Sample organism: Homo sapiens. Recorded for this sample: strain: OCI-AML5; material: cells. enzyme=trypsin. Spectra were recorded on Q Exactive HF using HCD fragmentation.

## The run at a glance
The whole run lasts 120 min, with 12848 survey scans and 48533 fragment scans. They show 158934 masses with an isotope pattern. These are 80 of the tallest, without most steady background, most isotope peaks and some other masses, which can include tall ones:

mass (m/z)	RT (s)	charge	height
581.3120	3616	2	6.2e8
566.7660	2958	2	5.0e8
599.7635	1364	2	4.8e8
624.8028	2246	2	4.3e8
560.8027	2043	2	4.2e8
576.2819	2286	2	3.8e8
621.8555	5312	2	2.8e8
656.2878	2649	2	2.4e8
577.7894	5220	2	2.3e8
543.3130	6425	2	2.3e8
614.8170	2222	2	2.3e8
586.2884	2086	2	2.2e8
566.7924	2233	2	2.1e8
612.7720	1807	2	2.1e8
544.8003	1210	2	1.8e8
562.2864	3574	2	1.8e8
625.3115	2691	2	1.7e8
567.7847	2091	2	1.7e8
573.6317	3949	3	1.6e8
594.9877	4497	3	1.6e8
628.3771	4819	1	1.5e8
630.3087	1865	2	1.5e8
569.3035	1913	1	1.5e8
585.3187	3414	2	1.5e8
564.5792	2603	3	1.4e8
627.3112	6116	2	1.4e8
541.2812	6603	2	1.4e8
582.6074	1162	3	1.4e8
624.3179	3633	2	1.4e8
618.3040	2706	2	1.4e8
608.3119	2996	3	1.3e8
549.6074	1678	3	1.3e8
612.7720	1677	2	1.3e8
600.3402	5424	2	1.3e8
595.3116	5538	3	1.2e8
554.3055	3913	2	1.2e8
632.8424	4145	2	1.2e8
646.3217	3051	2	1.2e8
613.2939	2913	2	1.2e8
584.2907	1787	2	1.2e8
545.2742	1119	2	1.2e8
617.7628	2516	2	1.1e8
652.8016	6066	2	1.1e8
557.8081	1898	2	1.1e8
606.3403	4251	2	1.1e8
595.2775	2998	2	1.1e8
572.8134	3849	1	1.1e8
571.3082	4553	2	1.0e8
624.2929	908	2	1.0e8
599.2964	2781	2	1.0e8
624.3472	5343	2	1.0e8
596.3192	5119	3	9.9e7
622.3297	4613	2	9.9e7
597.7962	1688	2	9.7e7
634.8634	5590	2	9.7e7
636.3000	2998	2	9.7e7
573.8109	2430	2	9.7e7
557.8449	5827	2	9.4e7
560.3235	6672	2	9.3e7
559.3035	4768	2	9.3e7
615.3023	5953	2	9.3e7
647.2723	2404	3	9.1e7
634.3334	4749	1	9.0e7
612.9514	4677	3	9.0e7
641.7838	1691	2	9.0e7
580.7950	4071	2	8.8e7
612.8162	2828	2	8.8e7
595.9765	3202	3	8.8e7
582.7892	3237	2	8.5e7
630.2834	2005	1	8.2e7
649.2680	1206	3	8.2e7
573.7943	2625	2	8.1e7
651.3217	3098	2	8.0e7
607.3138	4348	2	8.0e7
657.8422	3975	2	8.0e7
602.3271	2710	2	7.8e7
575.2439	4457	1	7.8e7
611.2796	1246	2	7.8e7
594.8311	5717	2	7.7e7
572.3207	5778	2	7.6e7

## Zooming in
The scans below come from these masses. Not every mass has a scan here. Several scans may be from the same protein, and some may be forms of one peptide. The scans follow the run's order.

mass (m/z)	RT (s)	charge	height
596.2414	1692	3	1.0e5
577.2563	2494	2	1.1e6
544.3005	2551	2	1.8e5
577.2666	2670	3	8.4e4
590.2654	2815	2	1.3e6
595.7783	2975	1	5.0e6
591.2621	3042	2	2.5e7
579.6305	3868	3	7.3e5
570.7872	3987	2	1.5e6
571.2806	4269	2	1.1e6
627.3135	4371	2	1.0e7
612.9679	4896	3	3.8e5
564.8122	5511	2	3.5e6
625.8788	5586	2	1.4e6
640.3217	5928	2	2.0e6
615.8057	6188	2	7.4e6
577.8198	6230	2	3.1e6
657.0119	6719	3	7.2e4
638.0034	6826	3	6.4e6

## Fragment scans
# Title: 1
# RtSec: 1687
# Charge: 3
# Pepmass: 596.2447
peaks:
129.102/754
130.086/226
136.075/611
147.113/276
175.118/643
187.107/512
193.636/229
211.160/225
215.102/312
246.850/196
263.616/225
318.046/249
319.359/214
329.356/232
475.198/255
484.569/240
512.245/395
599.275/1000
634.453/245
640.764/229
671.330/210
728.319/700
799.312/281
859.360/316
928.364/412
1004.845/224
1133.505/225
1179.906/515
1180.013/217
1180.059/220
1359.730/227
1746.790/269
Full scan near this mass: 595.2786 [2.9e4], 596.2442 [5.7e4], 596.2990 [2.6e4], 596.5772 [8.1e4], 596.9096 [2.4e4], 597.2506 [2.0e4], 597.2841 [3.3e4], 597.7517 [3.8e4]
Peptide: (+26)-STSSHGTDEMESSSYR
Probability: 85%
Other possibilities: another sequence or form - 15%
From: PHD finger protein 6 (PHF6, Q8IWS0)
Peak annotations: 599.275: y5, 728.319: y6, 175.118: y1, 136.075: imm. Y, 187.107: a2, 928.364: b9, 512.245: y4, 859.360: y7, 215.102: b2, 799.312: b8, 263.616: b5²⁺

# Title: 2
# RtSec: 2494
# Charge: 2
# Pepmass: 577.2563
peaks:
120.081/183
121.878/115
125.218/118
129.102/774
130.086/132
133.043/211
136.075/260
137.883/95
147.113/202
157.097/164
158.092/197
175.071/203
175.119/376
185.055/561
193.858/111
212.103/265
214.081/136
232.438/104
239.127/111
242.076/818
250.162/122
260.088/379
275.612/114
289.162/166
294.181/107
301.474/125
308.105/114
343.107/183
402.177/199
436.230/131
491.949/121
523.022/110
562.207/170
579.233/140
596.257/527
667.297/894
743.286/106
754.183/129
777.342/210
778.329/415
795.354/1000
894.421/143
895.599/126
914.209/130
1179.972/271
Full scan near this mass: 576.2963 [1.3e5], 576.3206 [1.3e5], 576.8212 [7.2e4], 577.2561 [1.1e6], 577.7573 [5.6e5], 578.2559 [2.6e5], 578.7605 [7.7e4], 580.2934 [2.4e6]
Peptide: DSGVQAC(cam)FNR
Probability: 99%
From: Guanine nucleotide-binding protein G(i) subunit alpha-1 (GNAI1, P63096)
Peak annotations: 795.354: y6, 667.297: y5, 242.076: b3-H2O, 129.102: int. GV-CO, 185.055: b2-H2O, 596.257: y4, 778.329: y6-NH3, 260.088: b3, 175.119: y1, 133.043: imm. C(cam), 175.071: a2, 158.092: y1-NH3, 120.081: imm. F, 289.162: y2, 157.097: int. GV, 894.421: y7, 579.233: y4-NH3, 436.230: y3, 308.105: int. C(cam)F

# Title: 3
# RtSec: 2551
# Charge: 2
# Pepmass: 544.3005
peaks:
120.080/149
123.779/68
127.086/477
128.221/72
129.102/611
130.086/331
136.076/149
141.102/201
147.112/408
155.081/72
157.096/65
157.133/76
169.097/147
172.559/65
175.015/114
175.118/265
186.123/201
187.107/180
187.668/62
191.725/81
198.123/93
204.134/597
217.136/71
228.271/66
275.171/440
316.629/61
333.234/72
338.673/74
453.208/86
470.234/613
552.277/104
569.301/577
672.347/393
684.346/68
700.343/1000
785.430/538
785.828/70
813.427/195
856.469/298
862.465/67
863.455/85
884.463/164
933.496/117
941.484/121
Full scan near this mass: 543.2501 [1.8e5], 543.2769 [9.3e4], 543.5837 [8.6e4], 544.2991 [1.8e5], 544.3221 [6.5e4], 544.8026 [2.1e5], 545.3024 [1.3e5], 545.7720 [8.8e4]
Peptide: (+26)-RATDVMIAGK
Probability: 85%
Other possibilities: another sequence or form - 15%
From: Adenosylhomocysteinase (AHCY, P23526)
Peak annotations: 700.343: b6, 470.234: b4, 129.102: y1-H2O, 204.134: y2, 569.301: b5, 785.430: a7, 275.171: y3, 147.112: y1, 672.347: a6, 130.086: y1-NH3, 856.469: a8, 186.123: y2-H2O, 813.427: b7, 187.107: y2-NH3, 884.463: b8, 941.484: b9, 552.277: b5-NH3, 453.208: b4-NH3

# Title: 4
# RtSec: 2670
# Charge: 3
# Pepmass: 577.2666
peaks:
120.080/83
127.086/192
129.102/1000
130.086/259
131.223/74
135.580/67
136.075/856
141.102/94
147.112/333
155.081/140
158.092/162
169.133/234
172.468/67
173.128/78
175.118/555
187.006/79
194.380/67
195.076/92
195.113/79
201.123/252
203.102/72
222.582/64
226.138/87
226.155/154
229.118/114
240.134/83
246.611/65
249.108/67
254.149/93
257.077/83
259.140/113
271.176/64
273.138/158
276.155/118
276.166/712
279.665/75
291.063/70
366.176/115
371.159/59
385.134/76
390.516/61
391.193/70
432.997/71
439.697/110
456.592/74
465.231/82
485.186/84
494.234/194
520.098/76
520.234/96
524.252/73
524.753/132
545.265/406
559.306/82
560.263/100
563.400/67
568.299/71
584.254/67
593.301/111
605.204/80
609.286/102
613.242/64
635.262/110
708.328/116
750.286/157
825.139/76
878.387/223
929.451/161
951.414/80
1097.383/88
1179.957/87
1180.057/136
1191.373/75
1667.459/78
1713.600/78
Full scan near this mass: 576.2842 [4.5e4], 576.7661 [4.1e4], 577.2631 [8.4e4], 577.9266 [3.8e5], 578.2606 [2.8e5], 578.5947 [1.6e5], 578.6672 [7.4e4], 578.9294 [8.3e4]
Peptide: DHLQVENDAYPGTDR
Probability: 95%
From: Angiogenic factor with G patch and FHA domains 1 (AGGF1, Q8N302)
Peak annotations: 136.075: imm. Y, 175.118: y1, 545.265: y5, 494.234: b4, 158.092: y1-NH3, 273.138: y5²⁺, 708.328: y6, 366.176: b3, 593.301: b5, 951.414: b8, 391.193: y3, 584.254: b10-H2O²⁺

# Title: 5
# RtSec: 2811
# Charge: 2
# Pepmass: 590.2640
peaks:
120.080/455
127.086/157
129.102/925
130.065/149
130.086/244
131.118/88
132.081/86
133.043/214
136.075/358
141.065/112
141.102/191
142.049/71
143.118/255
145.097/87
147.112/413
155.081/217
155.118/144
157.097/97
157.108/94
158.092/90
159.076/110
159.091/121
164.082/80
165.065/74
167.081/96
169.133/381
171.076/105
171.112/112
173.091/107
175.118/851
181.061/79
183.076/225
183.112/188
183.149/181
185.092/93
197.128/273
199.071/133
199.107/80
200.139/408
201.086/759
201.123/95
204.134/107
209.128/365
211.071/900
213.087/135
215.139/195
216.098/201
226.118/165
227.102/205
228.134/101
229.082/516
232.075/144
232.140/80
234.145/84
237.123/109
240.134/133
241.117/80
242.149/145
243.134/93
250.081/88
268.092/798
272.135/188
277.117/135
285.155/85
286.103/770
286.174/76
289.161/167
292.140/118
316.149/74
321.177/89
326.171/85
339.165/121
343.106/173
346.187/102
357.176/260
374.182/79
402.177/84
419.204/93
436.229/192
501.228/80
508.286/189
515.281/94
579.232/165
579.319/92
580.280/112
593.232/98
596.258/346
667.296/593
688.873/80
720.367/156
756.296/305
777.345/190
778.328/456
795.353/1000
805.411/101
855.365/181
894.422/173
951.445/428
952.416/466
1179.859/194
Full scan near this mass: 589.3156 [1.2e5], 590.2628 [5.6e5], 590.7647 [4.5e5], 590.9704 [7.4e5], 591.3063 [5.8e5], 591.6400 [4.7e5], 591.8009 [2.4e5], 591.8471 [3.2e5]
Against scan 2, the neutral mass is about 26.02 Da heavier. Shared peaks include scan 2's y1, y2, y3, y4, y5, y6 and y7. Moved by the same mass: that scan's b3 to 286.103.
Peptide: (+26)-DSGVQAC(cam)FNR
Probability: 90%
From: Guanine nucleotide-binding protein G(i) subunit alpha-1 (GNAI1, P63096)
Peak annotations: 795.353: y6, 129.102: int. GV-CO, 211.071: b2-H2O, 175.118: y1, 268.092: b3-H2O, 286.103: b3, 201.086: a2, 667.296: y5, 229.082: b2, 778.328: y6-NH3, 120.080: imm. F, 951.445: y8, 200.139: int. VQ-CO, 596.258: y4, 133.043: imm. C(cam), 436.229: y3, 272.135: y2-NH3, 894.422: y7, 289.161: y2, 579.232: y4-NH3, 232.075: int. AC(cam), 228.134: int. VQ, 157.097: int. GV, 157.108: y1-H2O, 419.204: y3-NH3, 158.092: y1-NH3, 285.155: int. GVQ, 142.049: b1

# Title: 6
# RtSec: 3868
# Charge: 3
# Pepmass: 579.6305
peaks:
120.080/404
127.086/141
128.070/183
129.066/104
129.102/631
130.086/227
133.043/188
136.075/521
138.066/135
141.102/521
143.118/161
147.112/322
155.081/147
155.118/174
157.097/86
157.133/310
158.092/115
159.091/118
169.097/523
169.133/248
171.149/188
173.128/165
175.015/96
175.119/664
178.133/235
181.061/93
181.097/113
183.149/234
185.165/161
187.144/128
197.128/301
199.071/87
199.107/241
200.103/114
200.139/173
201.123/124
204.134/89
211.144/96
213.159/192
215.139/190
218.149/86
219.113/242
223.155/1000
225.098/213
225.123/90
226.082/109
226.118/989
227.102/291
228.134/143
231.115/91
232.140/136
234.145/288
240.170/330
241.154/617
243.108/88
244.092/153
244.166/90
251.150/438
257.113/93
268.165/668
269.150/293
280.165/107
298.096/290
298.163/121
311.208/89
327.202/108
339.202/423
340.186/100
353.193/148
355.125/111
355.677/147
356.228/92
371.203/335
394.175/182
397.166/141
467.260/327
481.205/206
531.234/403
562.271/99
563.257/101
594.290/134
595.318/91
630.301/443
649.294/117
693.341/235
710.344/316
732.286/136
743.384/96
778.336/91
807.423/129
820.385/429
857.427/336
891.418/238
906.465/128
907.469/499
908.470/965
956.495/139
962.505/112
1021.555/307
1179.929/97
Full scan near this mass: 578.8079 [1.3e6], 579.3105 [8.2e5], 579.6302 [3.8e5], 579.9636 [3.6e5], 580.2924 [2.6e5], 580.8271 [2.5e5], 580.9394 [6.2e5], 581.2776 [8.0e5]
Peptide: (+26)-LQAQQDAVNIVC(cam)HSK
Probability: 90%
From: 26S proteasome non-ATPase regulatory subunit 4 (PSMD4, P55036)
Peak annotations: 268.165: b2, 129.102: y1-H2O, 630.301: y5, 339.202: b3, 531.234: y4, 857.427: y7, 371.203: y3, 240.170: a2, 467.260: b4, 147.112: y1, 710.344: b6, 234.145: y2, 130.086: y1-NH3, 133.043: imm. C(cam), 353.193: y3-H2O, 397.166: int. VC(cam)H, 956.495: y8, 327.202: int. VNI, 743.384: y6, 257.113: y4-H2O²⁺, 595.318: b5, 311.208: a3

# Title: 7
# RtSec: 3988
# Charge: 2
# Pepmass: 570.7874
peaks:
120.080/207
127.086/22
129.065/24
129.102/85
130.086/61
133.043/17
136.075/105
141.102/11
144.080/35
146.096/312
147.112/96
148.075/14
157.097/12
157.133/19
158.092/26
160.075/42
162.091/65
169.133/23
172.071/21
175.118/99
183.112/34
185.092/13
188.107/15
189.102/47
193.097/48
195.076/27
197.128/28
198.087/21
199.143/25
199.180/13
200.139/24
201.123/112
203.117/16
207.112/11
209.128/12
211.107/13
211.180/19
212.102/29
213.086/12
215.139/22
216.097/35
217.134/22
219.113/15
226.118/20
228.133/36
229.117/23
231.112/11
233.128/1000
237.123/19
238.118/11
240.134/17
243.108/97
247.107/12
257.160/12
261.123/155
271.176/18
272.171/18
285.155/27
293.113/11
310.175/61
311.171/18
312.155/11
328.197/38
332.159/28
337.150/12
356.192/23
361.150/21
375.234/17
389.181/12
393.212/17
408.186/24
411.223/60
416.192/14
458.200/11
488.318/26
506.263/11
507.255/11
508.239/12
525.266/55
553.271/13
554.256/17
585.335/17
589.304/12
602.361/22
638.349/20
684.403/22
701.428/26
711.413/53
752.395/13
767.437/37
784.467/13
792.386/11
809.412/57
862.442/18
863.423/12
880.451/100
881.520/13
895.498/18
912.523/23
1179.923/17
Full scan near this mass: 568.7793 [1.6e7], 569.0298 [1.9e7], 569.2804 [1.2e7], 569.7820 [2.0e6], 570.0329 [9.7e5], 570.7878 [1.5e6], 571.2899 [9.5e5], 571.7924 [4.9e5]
Peptide: (+26)-SFAGNLNTYK
Probability: 85%
Other possibilities: another sequence or form - 15%
From: ATP-dependent 6-phosphofructokinase, platelet type (PFKP, Q01813)
Peak annotations: 233.128: a2, 120.080: imm. F, 261.123: b2, 136.075: imm. Y, 880.451: y8, 243.108: int. AGN, 147.112: y1, 129.102: y1-H2O, 310.175: y2, 130.086: y1-NH3, 411.223: y3, 809.412: y7, 525.266: y4, 228.133: int. NL, 216.097: int. NT, 332.159: b3, 285.155: int. GNL, 129.065: int. AG, 200.139: int. NL-CO, 356.192: int. AGNL, 172.071: int. GN, 198.087: int. NT-H2O, 638.349: y5, 862.442: y8-H2O, 393.212: y3-H2O, 219.113: int. FA, 752.395: y6, 508.239: y4-NH3, 389.181: b4, 863.423: y8-NH3, 792.386: y7-NH3, 507.255: y4-H2O

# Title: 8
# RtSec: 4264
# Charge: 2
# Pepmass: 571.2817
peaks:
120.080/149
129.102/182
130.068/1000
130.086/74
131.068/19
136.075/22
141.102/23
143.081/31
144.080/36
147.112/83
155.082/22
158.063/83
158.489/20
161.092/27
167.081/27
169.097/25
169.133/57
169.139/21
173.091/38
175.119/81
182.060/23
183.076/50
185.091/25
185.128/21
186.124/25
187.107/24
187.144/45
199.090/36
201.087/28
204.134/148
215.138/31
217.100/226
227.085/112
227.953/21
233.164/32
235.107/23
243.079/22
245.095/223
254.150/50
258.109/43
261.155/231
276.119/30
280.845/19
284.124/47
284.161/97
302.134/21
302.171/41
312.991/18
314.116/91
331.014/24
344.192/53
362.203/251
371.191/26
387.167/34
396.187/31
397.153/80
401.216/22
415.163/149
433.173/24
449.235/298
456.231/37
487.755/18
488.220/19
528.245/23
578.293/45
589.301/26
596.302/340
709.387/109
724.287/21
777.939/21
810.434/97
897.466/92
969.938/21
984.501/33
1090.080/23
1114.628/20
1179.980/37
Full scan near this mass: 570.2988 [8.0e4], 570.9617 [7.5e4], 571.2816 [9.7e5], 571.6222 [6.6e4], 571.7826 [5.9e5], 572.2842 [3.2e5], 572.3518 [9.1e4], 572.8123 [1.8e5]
Peptide: (+26)-MSSTIFSTGGK
Probability: 90%
From: Serine/threonine-protein kinase PAK 2 (PAK2, Q13177)
Peak annotations: 130.068: a1, 596.302: y6, 449.235: y5, 362.203: y4, 261.155: y3, 217.100: a2, 245.095: b2, 129.102: y1-H2O, 120.080: imm. F, 415.163: b4-H2O, 204.134: y2, 227.085: b2-H2O, 709.387: y7, 810.434: y8, 284.161: int. STI-H2O, 897.466: y9, 314.116: b3-H2O, 147.112: y1, 158.063: b1, 130.086: y1-NH3, 344.192: y4-H2O, 187.144: int. TI-CO, 578.293: y6-H2O, 258.109: int. SST-H2O, 302.171: int. STI, 984.501: y10, 215.138: int. TI, 276.119: int. SST, 186.124: y2-H2O, 187.107: y2-NH3, 433.173: b4, 528.245: b5-H2O, 235.107: int. FS

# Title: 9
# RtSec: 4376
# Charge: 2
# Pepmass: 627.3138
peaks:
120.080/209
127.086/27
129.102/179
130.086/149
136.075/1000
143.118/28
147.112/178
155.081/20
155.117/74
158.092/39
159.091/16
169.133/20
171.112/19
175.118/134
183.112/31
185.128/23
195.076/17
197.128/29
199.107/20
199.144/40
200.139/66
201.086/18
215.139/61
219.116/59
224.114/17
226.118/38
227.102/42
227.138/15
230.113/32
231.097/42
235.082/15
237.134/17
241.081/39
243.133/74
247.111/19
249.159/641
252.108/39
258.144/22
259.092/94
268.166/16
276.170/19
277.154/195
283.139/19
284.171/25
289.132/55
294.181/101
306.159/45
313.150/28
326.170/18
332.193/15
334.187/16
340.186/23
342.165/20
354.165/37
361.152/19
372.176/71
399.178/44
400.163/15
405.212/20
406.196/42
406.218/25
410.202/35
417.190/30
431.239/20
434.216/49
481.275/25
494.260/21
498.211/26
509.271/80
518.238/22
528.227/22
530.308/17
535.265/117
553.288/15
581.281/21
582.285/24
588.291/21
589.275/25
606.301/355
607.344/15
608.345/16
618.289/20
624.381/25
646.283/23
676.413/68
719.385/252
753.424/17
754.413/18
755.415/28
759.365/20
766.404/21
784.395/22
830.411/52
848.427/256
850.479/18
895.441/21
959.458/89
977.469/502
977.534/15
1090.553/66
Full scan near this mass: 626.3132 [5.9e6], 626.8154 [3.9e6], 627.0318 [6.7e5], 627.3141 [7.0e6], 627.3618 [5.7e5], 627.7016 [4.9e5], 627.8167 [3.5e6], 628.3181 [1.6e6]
Peptide: YLEEIATQMR
Probability: 99%
From: ATP-dependent 6-phosphofructokinase, platelet type (PFKP, Q01813)
Peak annotations: 136.075: imm. Y, 249.159: a2, 977.469: y8, 606.301: y5, 848.427: y7, 719.385: y6, 277.154: b2, 175.118: y1, 535.265: y4, 259.092: int. EE, 959.458: y8-H2O, 243.133: int. LE, 372.176: int. LEE, 1090.553: y9, 215.139: int. LE-CO, 289.132: y2-NH3, 830.411: y7-H2O, 434.216: y3, 306.159: y2, 231.097: int. EE-CO, 406.196: b3, 241.081: int. EE-H2O, 158.092: y1-NH3, 354.165: int. LEE-H2O, 230.113: int. TQ, 417.190: y3-NH3, 589.275: y5-NH3, 185.128: int. IA, 518.238: y4-NH3, 588.291: y5-H2O
Likely also present: M(ox)VNHFIAEFK, 2+, precursor 626.31. Ions: 147.112: y1, 247.111: b2, 294.181: y2, 361.152: b3, 494.260: y4, 498.211: b4, 607.344: y5, 754.413: y6

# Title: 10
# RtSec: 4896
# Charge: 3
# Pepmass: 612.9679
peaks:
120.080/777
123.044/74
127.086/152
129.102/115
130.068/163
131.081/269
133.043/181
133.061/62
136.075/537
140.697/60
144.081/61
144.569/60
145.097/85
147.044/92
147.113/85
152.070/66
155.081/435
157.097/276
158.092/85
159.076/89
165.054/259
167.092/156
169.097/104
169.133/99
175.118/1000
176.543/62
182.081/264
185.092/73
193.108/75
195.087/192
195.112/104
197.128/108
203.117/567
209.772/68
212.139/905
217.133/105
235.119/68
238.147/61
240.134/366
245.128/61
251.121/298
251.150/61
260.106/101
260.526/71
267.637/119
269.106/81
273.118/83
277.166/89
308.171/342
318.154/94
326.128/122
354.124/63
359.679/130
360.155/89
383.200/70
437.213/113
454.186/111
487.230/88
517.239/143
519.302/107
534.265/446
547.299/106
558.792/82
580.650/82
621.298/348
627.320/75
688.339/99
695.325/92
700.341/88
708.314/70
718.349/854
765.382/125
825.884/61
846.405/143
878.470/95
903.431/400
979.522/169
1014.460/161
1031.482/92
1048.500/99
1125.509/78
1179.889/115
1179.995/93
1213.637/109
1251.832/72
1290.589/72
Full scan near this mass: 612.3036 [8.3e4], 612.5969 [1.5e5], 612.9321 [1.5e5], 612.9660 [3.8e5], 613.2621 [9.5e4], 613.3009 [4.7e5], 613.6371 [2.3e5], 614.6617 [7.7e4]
Peptide: (+26)-NVLGHMQQGGAPSPFDR
Probability: 90%
From: ATP-dependent 6-phosphofructokinase, platelet type (PFKP, Q01813)
Peak annotations: 175.118: y1, 212.139: a2, 718.349: y6, 120.080: imm. F, 534.265: y4, 903.431: y9, 240.134: b2, 621.298: y5, 308.171: int. LGH, 157.097: int. PS-CO, 195.087: int. GH, 1014.460: y10-NH3, 167.092: int. GH-CO, 846.405: y8, 517.239: y4-NH3, 359.679: y6²⁺, 326.128: int. GHM, 267.637: y4²⁺, 437.213: y3, 454.186: int. GHMQ, 519.302: a5, 547.299: b5, 217.133: int. PF-CO, 169.097: int. AP, 260.106: int. MQ, 1048.500: b10, 1031.482: y10, 360.155: int. PFD, 700.341: y6-H2O, 158.092: y1-NH3, 273.118: y2-NH3, 269.106: int. HM, 185.092: int. PS, 1290.589: y12, 245.128: int. PF

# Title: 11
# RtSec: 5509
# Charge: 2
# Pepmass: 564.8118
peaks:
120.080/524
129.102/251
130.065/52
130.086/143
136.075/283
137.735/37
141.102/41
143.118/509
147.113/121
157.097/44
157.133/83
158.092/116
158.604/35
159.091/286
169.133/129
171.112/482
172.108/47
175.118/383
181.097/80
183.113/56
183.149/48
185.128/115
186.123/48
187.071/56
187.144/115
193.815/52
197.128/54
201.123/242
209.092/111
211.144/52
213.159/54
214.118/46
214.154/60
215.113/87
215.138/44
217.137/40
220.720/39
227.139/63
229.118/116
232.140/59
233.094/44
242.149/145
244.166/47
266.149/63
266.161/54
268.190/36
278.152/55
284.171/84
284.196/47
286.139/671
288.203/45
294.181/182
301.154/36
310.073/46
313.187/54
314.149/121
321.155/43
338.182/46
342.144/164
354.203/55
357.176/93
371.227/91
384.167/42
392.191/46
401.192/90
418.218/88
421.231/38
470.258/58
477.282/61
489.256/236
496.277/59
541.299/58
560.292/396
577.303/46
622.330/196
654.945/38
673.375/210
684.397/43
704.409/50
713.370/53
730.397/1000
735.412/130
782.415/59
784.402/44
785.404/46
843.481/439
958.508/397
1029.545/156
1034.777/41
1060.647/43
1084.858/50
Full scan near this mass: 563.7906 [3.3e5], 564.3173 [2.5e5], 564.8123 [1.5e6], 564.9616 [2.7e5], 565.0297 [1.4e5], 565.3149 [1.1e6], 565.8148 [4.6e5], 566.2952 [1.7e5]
Peptide: VADIGLAAWGR
Probability: 99%
From: Adenosylhomocysteinase (AHCY, P23526)
Peak annotations: 730.397: y7, 286.139: b3, 143.118: a2, 171.112: b2, 843.481: y8, 958.508: y9, 560.292: y5, 175.118: y1, 159.091: imm. W, 201.123: int. DI-CO, 489.256: y4, 673.375: y6, 1029.545: y10, 242.149: int. GLA, 229.118: int. DI, 158.092: y1-NH3, 185.128: int. LA, 357.176: int. ADIG, 401.192: y3-NH3, 418.218: y3, 215.113: y2-NH3, 157.133: int. LA-CO, 232.140: y2, 187.071: int. AD, 313.187: int. GLAA, 713.370: y7-NH3, 284.196: int. IGL

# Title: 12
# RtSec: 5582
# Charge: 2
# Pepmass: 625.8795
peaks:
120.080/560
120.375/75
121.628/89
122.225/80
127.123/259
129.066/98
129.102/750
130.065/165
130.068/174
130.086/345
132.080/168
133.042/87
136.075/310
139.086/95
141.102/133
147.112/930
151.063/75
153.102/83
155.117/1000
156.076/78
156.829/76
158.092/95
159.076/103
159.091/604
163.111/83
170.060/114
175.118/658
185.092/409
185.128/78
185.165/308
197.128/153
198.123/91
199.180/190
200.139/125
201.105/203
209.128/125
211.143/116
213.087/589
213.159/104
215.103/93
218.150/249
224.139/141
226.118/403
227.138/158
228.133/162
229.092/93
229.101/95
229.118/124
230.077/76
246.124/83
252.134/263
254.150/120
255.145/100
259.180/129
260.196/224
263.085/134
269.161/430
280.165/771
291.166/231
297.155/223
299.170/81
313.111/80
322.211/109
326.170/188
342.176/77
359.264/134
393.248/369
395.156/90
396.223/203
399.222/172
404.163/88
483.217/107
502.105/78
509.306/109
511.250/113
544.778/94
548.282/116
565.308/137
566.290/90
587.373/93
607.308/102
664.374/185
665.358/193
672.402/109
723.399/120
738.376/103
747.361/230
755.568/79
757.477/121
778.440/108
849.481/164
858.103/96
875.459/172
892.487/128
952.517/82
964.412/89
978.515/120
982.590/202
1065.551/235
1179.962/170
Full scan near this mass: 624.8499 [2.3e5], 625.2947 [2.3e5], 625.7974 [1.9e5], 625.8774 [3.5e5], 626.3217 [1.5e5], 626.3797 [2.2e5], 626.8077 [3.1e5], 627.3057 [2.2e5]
Peptide: (+26)-KNPQAVLDVLK
Probability: 70%
Other possibilities: another sequence or form - 30%
From: Serine/threonine-protein kinase PAK 2 (PAK2, Q13177) (or a close relative), if the peptide is right
Peak annotations: 155.117: b1, 147.112: y1, 129.102: y1-H2O, 269.161: b2, 130.086: y1-NH3, 252.134: b2-NH3, 127.123: a1, 260.196: y2, 297.155: int. PQA, 396.223: int. PQAV, 982.590: y9, 664.374: b6, 399.222: int. AVLD, 875.459: b8-NH3, 565.308: b5, 359.264: y3, 892.487: b8, 757.477: y7, 548.282: b5-NH3, 509.306: int. PQAVL, 587.373: y5, 299.170: int. QAV

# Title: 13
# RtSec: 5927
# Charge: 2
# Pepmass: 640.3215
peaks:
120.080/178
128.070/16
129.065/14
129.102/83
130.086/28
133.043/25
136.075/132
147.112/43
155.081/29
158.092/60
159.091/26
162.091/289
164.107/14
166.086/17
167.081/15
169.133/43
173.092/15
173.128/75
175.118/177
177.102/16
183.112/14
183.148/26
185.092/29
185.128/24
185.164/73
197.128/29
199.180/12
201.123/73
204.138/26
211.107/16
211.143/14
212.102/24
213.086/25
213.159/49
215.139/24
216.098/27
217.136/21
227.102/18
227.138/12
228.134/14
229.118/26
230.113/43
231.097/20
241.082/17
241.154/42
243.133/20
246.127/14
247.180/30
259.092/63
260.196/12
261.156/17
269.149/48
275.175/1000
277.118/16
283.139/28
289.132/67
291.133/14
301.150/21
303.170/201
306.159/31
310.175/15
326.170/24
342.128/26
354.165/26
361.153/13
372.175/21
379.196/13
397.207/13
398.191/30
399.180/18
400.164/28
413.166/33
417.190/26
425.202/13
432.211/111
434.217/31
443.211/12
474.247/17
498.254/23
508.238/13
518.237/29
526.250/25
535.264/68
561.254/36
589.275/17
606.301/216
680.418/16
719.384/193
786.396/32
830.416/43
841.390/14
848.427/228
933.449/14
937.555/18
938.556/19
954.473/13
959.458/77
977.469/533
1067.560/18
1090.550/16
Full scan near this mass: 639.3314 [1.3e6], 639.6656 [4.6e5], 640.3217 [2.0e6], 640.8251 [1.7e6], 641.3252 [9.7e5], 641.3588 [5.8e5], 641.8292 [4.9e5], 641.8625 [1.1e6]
Compared with scan 9, the neutral mass is about 26.02 Da heavier. The peaks in common include scan 9's y2, y3, y4, y5, y6, y7, y8 and y9. Moved by the same mass: scan 9's b2 to 303.170, b3 to 432.211.
Peptide: (+26)-YLEEIATQMR
Probability: 85%
Other possibilities: another sequence or form - 15%
From: ATP-dependent 6-phosphofructokinase, platelet type (PFKP, Q01813)
Peak annotations: 275.175: a2, 977.469: y8, 162.091: a1, 848.427: y7, 606.301: y5, 303.170: b2, 719.384: y6, 175.118: y1, 136.075: imm. Y, 432.211: b3, 959.458: y8-H2O, 535.264: y4, 289.132: y2-NH3, 259.092: int. EE, 158.092: y1-NH3, 830.416: y7-H2O, 230.113: int. TQ, 561.254: b4, 306.159: y2, 434.217: y3, 155.081: int. AT-H2O, 518.237: y4-NH3, 283.139: int. ATQ-H2O, 354.165: int. LEE-H2O, 417.190: y3-NH3, 215.139: int. LE-CO, 185.128: int. IA, 212.102: int. TQ-H2O, 372.175: int. LEE, 301.150: int. ATQ, 243.133: int. LE, 231.097: int. EE-CO, 589.275: y5-NH3, 241.082: int. EE-H2O, 1090.550: y9, 173.092: int. AT, 361.153: int. TQM, 443.211: int. EEIA

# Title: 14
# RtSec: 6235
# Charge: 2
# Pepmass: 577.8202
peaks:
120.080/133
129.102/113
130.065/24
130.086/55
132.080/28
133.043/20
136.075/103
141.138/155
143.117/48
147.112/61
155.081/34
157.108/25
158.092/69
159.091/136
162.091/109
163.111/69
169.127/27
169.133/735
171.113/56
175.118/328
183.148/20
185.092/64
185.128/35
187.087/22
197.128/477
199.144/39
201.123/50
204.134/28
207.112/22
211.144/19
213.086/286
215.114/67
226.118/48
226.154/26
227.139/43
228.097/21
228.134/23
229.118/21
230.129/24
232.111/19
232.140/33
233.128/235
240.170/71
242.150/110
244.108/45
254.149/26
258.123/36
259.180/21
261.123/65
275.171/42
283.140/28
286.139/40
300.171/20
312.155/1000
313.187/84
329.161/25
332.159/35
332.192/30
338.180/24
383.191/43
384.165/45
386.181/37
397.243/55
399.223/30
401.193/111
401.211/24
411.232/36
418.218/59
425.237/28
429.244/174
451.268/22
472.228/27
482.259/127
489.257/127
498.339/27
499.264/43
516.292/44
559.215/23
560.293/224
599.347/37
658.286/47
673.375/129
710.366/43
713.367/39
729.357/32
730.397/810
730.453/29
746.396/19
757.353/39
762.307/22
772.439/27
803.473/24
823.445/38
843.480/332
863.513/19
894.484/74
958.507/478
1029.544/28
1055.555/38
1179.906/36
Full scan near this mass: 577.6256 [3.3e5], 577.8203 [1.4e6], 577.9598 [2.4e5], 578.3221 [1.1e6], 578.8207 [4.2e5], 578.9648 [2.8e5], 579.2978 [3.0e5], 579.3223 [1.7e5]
Relative to scan 11, this peptide measures about 26.02 Da heavier. Recurring here: scan 11's y3, y4, y5, y6, y7, y8, y9 and y10. Moved by the same mass: that scan's b2 to 197.128, b3 to 312.155.
Peptide: (+26)-VADIGLAAWGR
Probability: 90%
From: Adenosylhomocysteinase (AHCY, P23526)
Peak annotations: 312.155: b3, 730.397: y7, 169.133: a2, 958.507: y9, 197.128: b2, 843.480: y8, 175.118: y1, 560.293: y5, 159.091: imm. W, 673.375: y6, 489.257: y4, 482.259: b5, 401.193: y3-NH3, 242.150: int. GLA, 313.187: int. GLAA, 158.092: y1-NH3, 215.114: y2-NH3, 418.218: y3, 171.113: int. IG, 397.243: a4, 201.123: int. DI-CO, 143.117: int. IG-CO, 244.108: int. WG, 286.139: int. DIG, 713.367: y7-NH3, 386.181: int. AAWG, 258.123: int. AW, 185.128: int. LA, 232.140: y2, 399.223: int. DIGL, 1029.544: y10, 425.237: b4, 472.228: y4-NH3, 157.108: y1-H2O, 329.161: int. AAW, 230.129: int. AW-CO, 229.118: int. DI

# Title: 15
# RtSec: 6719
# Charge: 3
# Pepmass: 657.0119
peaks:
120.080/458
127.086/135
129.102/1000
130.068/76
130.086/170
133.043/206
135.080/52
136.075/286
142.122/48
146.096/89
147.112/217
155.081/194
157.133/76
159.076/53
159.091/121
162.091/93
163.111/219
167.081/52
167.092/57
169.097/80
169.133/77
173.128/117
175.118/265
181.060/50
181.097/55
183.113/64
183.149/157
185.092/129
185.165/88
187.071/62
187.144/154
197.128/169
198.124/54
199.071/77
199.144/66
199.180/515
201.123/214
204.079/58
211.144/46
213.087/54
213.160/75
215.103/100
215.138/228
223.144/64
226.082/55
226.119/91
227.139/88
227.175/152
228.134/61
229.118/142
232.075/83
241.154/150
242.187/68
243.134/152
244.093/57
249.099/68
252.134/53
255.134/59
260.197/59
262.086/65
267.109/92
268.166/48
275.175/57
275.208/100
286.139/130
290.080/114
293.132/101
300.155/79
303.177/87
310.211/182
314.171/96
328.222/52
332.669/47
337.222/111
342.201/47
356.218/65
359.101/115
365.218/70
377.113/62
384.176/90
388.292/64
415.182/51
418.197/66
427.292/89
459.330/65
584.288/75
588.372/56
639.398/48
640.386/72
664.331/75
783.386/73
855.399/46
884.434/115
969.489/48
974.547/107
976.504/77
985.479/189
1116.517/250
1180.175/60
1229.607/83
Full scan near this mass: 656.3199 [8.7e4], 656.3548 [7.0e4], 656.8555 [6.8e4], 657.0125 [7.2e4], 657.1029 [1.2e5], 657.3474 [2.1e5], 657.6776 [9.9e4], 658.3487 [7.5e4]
Peptide: IIEVVDAIMTTAQSH(cam)QR
Probability: 75%
Other possibilities: another sequence or form - 25%
From: ATP-dependent 6-phosphofructokinase, platelet type (PFKP, Q01813), if the peptide is right
Peak annotations: 199.180: a2, 175.118: y1, 1116.517: y9, 985.479: y8, 227.175: b2, 884.434: y7, 303.177: y2, 1229.607: y10, 584.288: y4, 783.386: y6, 356.218: b3, 328.222: a3

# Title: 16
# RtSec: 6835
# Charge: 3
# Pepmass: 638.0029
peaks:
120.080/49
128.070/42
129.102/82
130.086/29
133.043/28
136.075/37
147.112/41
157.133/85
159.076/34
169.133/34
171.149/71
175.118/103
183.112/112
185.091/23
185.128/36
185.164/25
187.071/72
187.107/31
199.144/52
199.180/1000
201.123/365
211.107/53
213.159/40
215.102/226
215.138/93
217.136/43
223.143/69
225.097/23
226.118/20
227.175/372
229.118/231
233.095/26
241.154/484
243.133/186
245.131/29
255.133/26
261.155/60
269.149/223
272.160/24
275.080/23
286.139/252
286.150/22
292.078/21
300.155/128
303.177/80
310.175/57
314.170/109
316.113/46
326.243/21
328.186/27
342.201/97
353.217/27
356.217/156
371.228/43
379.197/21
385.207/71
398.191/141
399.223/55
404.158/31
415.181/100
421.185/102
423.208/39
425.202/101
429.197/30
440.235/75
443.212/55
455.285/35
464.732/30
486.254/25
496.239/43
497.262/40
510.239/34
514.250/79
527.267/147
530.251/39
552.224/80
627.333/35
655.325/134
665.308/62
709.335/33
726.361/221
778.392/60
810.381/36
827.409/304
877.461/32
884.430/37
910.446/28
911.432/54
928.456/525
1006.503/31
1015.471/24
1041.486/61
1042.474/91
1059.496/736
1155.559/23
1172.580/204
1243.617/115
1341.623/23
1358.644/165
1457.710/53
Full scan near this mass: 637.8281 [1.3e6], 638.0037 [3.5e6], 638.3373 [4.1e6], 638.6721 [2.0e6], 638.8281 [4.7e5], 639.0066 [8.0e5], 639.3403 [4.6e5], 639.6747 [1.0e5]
Peptide: IIEVVDAIMTTAQSHQR
Probability: 99%
From: ATP-dependent 6-phosphofructokinase, platelet type (PFKP, Q01813)
Peak annotations: 199.180: a2, 1059.496: y9, 928.456: y8, 227.175: b2, 201.123: int. EV-CO, 827.409: y7, 286.139: int. VDA, 229.118: int. EV, 215.102: int. VD, 726.361: y6, 1172.580: y10, 243.133: int. IE, 1358.644: y12, 356.217: b3, 527.267: y4, 655.325: y5, 300.155: int. DAI, 1243.617: y11, 314.170: int. VVD, 175.118: y1, 342.201: int. IEV, 215.138: int. IE-CO, 1042.474: y9-NH3, 157.133: int. AI-CO, 303.177: y2, 440.235: y3, 187.071: int. DA, 385.207: int. VVDA, 171.149: int. VV-CO, 1041.486: y9-H2O, 310.175: int. EVV-H2O, 399.223: int. VDAI, 443.212: int. EVVD, 911.432: y8-NH3, 211.107: int. EV-H2O, 1457.710: y13, 199.144: int. VV, 217.136: int. IM-CO, 423.208: y3-NH3, 530.251: y9²⁺, 810.381: y7-NH3, 185.128: int. AI, 455.285: b4, 510.239: y4-NH3, 159.076: int. DA-CO, 709.335: y6-NH3, 187.107: int. VD-CO, 464.732: y8²⁺, 245.131: int. IM, 910.446: y8-H2O, 328.186: int. EVV, 233.095: int. MT, 255.133: y4-H2O²⁺, 1341.623: y12-NH3, 225.097: int. SH, 1155.559: y10-NH3, 286.150: y2-NH3

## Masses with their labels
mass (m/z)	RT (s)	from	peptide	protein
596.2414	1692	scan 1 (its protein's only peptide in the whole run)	(+26)-STSSHGTDEMESSSYR	PHF6 (rests on one peptide)
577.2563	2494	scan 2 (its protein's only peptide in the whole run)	DSGVQAC(cam)FNR	GNAI1 (rests on one peptide)
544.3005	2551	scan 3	(+26)-RATDVMIAGK	AHCY
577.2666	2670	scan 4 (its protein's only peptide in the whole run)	DHLQVENDAYPGTDR	AGGF1 (rests on one peptide)
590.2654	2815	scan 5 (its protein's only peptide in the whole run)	(+26)-DSGVQAC(cam)FNR	GNAI1 (rests on one peptide)
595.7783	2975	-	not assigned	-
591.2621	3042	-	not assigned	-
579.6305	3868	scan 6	(+26)-LQAQQDAVNIVC(cam)HSK	PSMD4
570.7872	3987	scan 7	(+26)-SFAGNLNTYK	PFKP
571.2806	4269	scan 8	(+26)-MSSTIFSTGGK	PAK2
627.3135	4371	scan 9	YLEEIATQMR	PFKP
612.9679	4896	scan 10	(+26)-NVLGHMQQGGAPSPFDR	PFKP
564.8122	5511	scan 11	VADIGLAAWGR	AHCY
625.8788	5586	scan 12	(+26)-KNPQAVLDVLK (uncertain)	PAK2 (or a close relative), if the peptide is right
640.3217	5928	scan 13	(+26)-YLEEIATQMR	PFKP
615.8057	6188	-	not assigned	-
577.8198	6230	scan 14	(+26)-VADIGLAAWGR	AHCY
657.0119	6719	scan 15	IIEVVDAIMTTAQSH(cam)QR (uncertain)	PFKP, if the peptide is right
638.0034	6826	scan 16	IIEVVDAIMTTAQSHQR	PFKP

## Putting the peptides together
- Scans 3, 11 and 14: 2 peptides of Adenosylhomocysteinase (AHCY, P23526). These scans cover residues 9-19 and 205-214 of its 432 residues.
- Scans 7, 9, 10, 13 and 16: 4 peptides of ATP-dependent 6-phosphofructokinase, platelet type (PFKP, Q01813). These scans cover residues 194-210, 386-395, 487-496 and 667-683 of its 784 residues. Scan 15 may belong here too.